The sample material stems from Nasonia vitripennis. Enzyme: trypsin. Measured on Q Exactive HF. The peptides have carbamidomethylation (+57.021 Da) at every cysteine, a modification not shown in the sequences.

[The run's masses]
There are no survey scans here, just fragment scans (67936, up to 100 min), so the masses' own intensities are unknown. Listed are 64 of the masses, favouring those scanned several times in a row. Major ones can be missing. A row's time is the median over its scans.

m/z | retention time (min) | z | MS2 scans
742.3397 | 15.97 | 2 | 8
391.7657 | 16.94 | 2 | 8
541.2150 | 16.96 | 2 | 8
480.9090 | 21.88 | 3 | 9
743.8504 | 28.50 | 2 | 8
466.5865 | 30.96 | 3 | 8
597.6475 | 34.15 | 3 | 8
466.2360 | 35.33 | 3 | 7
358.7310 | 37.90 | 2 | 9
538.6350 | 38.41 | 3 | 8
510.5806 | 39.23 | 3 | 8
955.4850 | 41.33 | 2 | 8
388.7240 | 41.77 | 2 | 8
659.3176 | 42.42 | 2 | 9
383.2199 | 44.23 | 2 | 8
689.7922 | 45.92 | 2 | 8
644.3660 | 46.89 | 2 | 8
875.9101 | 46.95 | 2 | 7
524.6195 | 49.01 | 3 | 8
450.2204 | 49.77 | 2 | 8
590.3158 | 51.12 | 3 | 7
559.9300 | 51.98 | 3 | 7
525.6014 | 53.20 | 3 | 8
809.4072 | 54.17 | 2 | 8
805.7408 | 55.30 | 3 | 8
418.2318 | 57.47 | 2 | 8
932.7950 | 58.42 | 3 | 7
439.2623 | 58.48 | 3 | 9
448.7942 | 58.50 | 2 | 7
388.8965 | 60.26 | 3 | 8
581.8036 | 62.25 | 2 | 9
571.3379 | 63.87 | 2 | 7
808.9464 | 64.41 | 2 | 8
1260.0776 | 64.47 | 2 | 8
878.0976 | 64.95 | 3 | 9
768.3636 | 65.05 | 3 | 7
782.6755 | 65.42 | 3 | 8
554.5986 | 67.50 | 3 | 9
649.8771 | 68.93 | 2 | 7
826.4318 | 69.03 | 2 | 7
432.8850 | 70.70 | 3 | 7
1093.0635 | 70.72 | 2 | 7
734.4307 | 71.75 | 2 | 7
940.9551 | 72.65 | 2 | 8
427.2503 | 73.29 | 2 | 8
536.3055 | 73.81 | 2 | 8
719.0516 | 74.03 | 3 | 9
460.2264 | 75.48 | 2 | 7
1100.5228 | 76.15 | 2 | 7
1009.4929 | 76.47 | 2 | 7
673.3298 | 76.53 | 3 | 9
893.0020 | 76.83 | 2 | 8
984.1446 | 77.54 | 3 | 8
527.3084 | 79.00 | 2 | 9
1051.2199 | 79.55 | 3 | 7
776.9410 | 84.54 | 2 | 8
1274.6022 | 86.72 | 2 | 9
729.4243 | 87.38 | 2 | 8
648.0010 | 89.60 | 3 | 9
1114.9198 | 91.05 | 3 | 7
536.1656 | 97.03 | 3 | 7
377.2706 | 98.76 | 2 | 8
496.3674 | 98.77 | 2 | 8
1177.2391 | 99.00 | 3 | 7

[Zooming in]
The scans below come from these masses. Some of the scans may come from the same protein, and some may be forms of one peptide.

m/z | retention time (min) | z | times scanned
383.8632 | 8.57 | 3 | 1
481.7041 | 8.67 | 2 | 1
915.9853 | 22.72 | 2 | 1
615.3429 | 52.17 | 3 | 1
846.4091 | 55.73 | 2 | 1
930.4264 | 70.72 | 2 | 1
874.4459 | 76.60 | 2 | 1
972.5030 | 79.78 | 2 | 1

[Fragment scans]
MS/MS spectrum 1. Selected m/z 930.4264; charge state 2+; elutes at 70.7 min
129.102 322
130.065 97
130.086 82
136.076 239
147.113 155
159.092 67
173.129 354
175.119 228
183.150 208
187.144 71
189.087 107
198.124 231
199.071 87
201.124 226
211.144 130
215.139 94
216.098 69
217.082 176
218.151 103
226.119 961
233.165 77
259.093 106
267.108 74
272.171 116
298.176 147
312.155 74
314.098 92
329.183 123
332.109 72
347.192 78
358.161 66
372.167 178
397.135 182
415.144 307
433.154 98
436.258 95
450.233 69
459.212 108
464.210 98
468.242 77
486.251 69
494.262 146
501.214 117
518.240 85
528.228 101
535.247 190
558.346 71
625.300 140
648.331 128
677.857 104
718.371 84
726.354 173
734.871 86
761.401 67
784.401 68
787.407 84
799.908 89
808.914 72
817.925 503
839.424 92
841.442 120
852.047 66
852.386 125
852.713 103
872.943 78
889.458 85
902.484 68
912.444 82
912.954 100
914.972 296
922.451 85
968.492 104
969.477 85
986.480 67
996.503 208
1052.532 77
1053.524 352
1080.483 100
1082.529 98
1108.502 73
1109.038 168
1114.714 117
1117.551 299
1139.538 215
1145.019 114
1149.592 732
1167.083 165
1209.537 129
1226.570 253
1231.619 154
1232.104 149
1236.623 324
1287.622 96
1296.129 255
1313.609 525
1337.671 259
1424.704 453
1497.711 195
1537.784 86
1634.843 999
Assignments: 147.113 [y1+], 218.151 [y2+], 347.192 [y3+], 494.262 [y4+], 625.300 [y5+], 726.354 [y6+], 839.424 [y7+], 968.492 [y8+], 1082.529 [y9+], 1139.538 [y10+], 1226.570 [y11+], 1313.609 [y12+], 217.082 [b2+], 332.109 [b3+], 433.154 [b4+], 129.102 [y1-H2O+], 130.086 [y1-NH3+], 201.124 [y2-NH3+], 329.183 [y3-H2O+], 1209.537 [y11-NH3+], 199.071 [b2-H2O+], 314.098 [b3-H2O+], 415.144 [b4-H2O+], 528.228 [b5-H2O+], 189.087 [a2+]
Match: ESDTLSSGNELTMFEAK as its M+1 isotope (confidence 99%)
From: omega-amidase (A0A7M7QWW1)

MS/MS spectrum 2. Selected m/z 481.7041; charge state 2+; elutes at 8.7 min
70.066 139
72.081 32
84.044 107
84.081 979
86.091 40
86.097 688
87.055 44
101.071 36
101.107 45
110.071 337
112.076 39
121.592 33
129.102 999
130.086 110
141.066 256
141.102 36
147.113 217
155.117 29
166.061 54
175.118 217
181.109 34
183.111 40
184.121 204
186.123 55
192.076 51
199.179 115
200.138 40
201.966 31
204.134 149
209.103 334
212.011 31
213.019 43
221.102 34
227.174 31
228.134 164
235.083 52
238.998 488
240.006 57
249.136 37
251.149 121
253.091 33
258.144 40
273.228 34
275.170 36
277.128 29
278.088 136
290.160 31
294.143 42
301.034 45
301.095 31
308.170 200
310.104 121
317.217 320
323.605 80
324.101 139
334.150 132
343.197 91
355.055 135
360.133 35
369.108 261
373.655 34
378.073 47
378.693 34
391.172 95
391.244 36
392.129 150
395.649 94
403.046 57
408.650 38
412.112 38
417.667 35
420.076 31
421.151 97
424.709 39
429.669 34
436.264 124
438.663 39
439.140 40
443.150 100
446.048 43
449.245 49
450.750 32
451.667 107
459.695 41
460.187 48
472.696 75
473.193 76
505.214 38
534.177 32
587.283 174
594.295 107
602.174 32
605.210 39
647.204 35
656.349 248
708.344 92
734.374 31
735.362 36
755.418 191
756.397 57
Assignments: no assignments
Match: no reliable match

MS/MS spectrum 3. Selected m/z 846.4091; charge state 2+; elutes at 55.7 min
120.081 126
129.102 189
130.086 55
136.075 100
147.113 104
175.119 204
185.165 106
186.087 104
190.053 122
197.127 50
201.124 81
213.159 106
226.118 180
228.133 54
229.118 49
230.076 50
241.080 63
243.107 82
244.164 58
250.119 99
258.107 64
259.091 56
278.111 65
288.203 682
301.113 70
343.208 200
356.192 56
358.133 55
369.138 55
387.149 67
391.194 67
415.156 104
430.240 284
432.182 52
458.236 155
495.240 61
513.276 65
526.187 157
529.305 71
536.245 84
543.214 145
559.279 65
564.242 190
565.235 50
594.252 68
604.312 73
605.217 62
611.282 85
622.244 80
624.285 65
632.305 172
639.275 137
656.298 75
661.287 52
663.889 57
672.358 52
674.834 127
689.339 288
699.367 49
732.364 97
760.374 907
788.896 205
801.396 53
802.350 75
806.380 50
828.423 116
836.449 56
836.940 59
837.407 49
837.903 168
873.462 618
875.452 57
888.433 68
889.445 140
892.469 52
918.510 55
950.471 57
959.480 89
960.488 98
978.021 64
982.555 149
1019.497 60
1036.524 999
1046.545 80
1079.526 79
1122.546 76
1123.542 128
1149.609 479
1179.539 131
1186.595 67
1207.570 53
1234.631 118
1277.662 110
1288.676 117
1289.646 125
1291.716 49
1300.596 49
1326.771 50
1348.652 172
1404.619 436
Assignments: 175.119 [y1+], 343.208 [y3+], 430.240 [y4+], 529.305 [y5+], 689.339 [y6+], 760.374 [y7+], 873.462 [y8+], 1036.524 [y9+], 1149.609 [y10+], 1277.662 [y11+], 186.087 [b2+], 301.113 [b3+], 415.156 [b4+], 543.214 [b5+], 656.298 [b6+], 1019.497 [y9-NH3+], 526.187 [b5-NH3+], 639.275 [b6-NH3+], 837.407 [p-H2O++], 837.903 [p-NH3++], 230.076 [internal ND], 243.107 [internal NQ], 356.192 [internal NQL], 358.133 [internal DNQ], 136.075 [imm Y]
Match: ANDNQLYIACVSPAR (confidence 99%)
From: omega-amidase (A0A7M7QWW1)

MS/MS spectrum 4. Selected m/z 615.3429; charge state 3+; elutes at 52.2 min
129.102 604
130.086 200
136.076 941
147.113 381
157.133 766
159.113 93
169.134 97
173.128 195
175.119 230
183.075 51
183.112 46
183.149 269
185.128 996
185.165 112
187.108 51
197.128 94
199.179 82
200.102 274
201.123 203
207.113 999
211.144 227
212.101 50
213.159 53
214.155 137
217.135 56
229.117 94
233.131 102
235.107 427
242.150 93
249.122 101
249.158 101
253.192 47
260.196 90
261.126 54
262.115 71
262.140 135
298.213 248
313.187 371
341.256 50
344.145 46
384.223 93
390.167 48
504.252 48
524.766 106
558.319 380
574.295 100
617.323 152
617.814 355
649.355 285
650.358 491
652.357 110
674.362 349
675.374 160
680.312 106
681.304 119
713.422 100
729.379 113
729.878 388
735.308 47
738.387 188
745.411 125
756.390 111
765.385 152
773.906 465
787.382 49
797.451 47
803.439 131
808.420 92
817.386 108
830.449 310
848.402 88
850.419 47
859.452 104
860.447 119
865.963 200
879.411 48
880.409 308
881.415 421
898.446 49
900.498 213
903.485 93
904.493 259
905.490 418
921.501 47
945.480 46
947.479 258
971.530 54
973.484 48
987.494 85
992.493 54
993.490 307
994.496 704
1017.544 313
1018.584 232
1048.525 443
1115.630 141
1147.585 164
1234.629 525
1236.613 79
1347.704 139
Assignments: 147.113 [y1+], 262.140 [y2+], 617.323 [y6+], 745.411 [y7+], 860.447 [y8+], 947.479 [y9+], 1048.525 [y10+], 524.766 [y10++], 1147.585 [y11+], 574.295 [y11++], 1234.629 [y12+], 617.814 [y12++], 1347.704 [y13+], 674.362 [y13++], 738.387 [y14++], 773.906 [y15++], 830.449 [y16++], 865.963 [y17++], 185.128 [b2+], 298.213 [b3+], 129.102 [y1-H2O+], 130.086 [y1-NH3+], 729.379 [y14-H2O++], 729.878 [y14-NH3++], 765.385 [y15-NH3++], 157.133 [a2+], 313.187 [internal LAQ], 384.223 [internal ALAQ]
Match: LALAQISVTSDKGANIDK (confidence 99%)
From: omega-amidase (A0A7M7QWW1)

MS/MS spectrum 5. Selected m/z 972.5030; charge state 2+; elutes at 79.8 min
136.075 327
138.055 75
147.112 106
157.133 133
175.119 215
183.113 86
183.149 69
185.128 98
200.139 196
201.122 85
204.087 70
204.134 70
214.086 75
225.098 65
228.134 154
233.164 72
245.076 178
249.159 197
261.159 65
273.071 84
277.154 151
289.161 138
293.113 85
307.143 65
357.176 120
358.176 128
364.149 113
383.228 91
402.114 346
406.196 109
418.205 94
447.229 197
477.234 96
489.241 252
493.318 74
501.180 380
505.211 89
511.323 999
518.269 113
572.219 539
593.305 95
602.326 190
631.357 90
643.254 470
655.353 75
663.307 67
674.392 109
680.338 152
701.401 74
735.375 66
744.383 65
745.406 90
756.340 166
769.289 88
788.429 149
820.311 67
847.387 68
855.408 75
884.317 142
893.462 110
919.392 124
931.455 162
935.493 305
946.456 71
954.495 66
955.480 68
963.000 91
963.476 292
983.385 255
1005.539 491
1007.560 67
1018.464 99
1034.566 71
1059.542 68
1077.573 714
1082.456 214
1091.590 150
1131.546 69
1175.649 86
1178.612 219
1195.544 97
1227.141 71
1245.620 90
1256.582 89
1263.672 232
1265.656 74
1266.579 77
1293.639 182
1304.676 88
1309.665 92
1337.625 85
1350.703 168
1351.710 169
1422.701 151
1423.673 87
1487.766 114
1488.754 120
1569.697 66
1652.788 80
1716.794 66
Assignments: 147.112 [y1+], 204.134 [y2+], 511.323 [y5+], 674.392 [y6+], 1005.539 [y9+], 1175.649 [y11+], 1304.676 [y12+], 277.154 [b2+], 406.196 [b3+], 477.234 [b4+], 249.159 [a2+], 358.176 [internal YPP], 364.149 [internal YEA], 136.075 [imm Y]
Match: LYEAYEGIPYAYPPIGK (confidence 90%)

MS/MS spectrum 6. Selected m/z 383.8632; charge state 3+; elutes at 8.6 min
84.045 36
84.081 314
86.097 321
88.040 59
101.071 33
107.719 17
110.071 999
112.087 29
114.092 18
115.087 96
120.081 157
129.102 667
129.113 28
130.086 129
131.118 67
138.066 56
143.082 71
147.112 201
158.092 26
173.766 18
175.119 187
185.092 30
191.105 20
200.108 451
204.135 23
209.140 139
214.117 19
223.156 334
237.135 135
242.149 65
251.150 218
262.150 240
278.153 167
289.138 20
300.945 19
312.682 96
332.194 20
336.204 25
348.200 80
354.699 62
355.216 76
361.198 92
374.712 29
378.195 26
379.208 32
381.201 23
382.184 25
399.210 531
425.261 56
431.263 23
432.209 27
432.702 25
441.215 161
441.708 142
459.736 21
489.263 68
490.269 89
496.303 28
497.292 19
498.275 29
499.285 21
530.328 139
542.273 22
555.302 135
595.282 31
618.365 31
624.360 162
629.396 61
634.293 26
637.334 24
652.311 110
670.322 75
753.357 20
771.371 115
Assignments: 175.119 [y1+], 262.150 [y2+], 399.210 [y3+], 200.108 [y3++], 498.275 [y4+], 555.302 [y5+], 278.153 [y5++], 670.322 [y6+], 771.371 [y7+], 251.150 [b2+], 379.208 [b3+], 595.282 [b5+], 158.092 [y1-NH3+], 381.201 [y3-H2O+], 382.184 [y3-NH3+], 191.105 [y3-H2O++], 753.357 [y7-H2O+], 441.215 [y8-H2O++], 441.708 [y8-NH3++], 361.198 [b3-H2O+], 289.138 [b5-H2O++], 634.293 [b6-H2O+], 223.156 [a2+], 242.149 [internal IQ], 84.045 [imm Q-NH3], 86.097 [imm L/I], 88.040 [imm D], 101.071 [imm Q], 110.071 [imm H], 112.087 [imm R-NH3], 129.113 [imm R]
Match: HIQTDGVHSR (confidence 99%)
From: ATP-dependent RNA helicase (100122509, A0A7M7H922)
Looks chimeric with: HVVVNAK, 2+, precursor 383.73. Ions: 147.112 [y1+], 237.135 [b2+], 332.194 [y3+], 336.204 [b3+], 431.263 [y4+], 530.328 [y5+], 629.396 [y6+]

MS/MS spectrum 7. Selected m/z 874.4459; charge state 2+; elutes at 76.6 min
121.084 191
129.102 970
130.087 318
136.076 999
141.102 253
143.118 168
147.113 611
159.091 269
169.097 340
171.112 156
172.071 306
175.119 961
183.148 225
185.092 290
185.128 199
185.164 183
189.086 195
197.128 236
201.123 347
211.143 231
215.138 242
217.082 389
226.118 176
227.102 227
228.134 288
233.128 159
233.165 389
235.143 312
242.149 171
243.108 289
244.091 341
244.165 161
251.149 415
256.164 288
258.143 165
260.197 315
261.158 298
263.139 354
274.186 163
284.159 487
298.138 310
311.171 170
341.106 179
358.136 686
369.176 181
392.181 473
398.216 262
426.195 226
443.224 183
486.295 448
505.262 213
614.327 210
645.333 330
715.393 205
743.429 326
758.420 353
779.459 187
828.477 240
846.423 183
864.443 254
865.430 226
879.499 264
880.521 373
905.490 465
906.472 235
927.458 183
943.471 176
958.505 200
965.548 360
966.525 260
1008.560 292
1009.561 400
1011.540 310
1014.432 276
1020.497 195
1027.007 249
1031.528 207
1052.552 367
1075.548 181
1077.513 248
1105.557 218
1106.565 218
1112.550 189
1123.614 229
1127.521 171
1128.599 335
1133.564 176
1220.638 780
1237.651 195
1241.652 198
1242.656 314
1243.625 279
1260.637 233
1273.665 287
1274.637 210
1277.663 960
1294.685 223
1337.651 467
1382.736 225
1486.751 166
Assignments: 147.113 [y1+], 645.333 [y5+], 758.420 [y6+], 905.490 [y7+], 1052.552 [y8+], 1220.638 [y10+], 1277.663 [y11+], 172.071 [b2+], 243.108 [b3+], 358.136 [b4+], 129.102 [y1-H2O+], 130.087 [y1-NH3+], 258.143 [y2-NH3+], 1106.565 [y9-NH3+], 1260.637 [y11-NH3+], 341.106 [b4-NH3+], 865.430 [p-H2O++], 226.118 [internal GPA], 244.091 [internal GAD]
Match: NGADLGPAFFLNQQQK (confidence 99%)
From: ATP-dependent RNA helicase (100122509, A0A7M7H922)

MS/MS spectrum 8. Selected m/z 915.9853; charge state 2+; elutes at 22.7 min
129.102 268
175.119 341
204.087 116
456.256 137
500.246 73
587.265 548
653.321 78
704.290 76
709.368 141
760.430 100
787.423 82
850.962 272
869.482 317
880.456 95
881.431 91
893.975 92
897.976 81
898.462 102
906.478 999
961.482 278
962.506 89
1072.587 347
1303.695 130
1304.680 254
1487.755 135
Assignments: no assignments
Match: no confident match

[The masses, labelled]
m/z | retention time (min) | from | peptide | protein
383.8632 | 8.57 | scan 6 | HIQTDGVHSR | ATP-dependent RNA helicase (A0A7M7H922)
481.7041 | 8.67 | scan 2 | not assigned | -
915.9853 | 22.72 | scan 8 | not assigned | -
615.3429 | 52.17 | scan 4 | LALAQISVTSDKGANIDK | omega-amidase (A0A7M7QWW1)
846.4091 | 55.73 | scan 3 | ANDNQLYIACVSPAR | omega-amidase (A0A7M7QWW1)
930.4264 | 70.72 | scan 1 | ESDTLSSGNELTMFEAK as its M+1 isotope | omega-amidase (A0A7M7QWW1)
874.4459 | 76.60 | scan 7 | NGADLGPAFFLNQQQK | ATP-dependent RNA helicase (A0A7M7H922)
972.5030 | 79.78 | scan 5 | LYEAYEGIPYAYPPIGK | -

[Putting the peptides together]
- Scans 1, 3 and 4: 3 peptides of omega-amidase (A0A7M7QWW1). These scans cover residues 341-358, 464-480 and 532-546 of its 615 residues.
- Scans 6 and 7: 2 peptides of ATP-dependent RNA helicase (100122509, A0A7M7H922). These scans cover residues 207-222 and 464-473 of its 730 residues.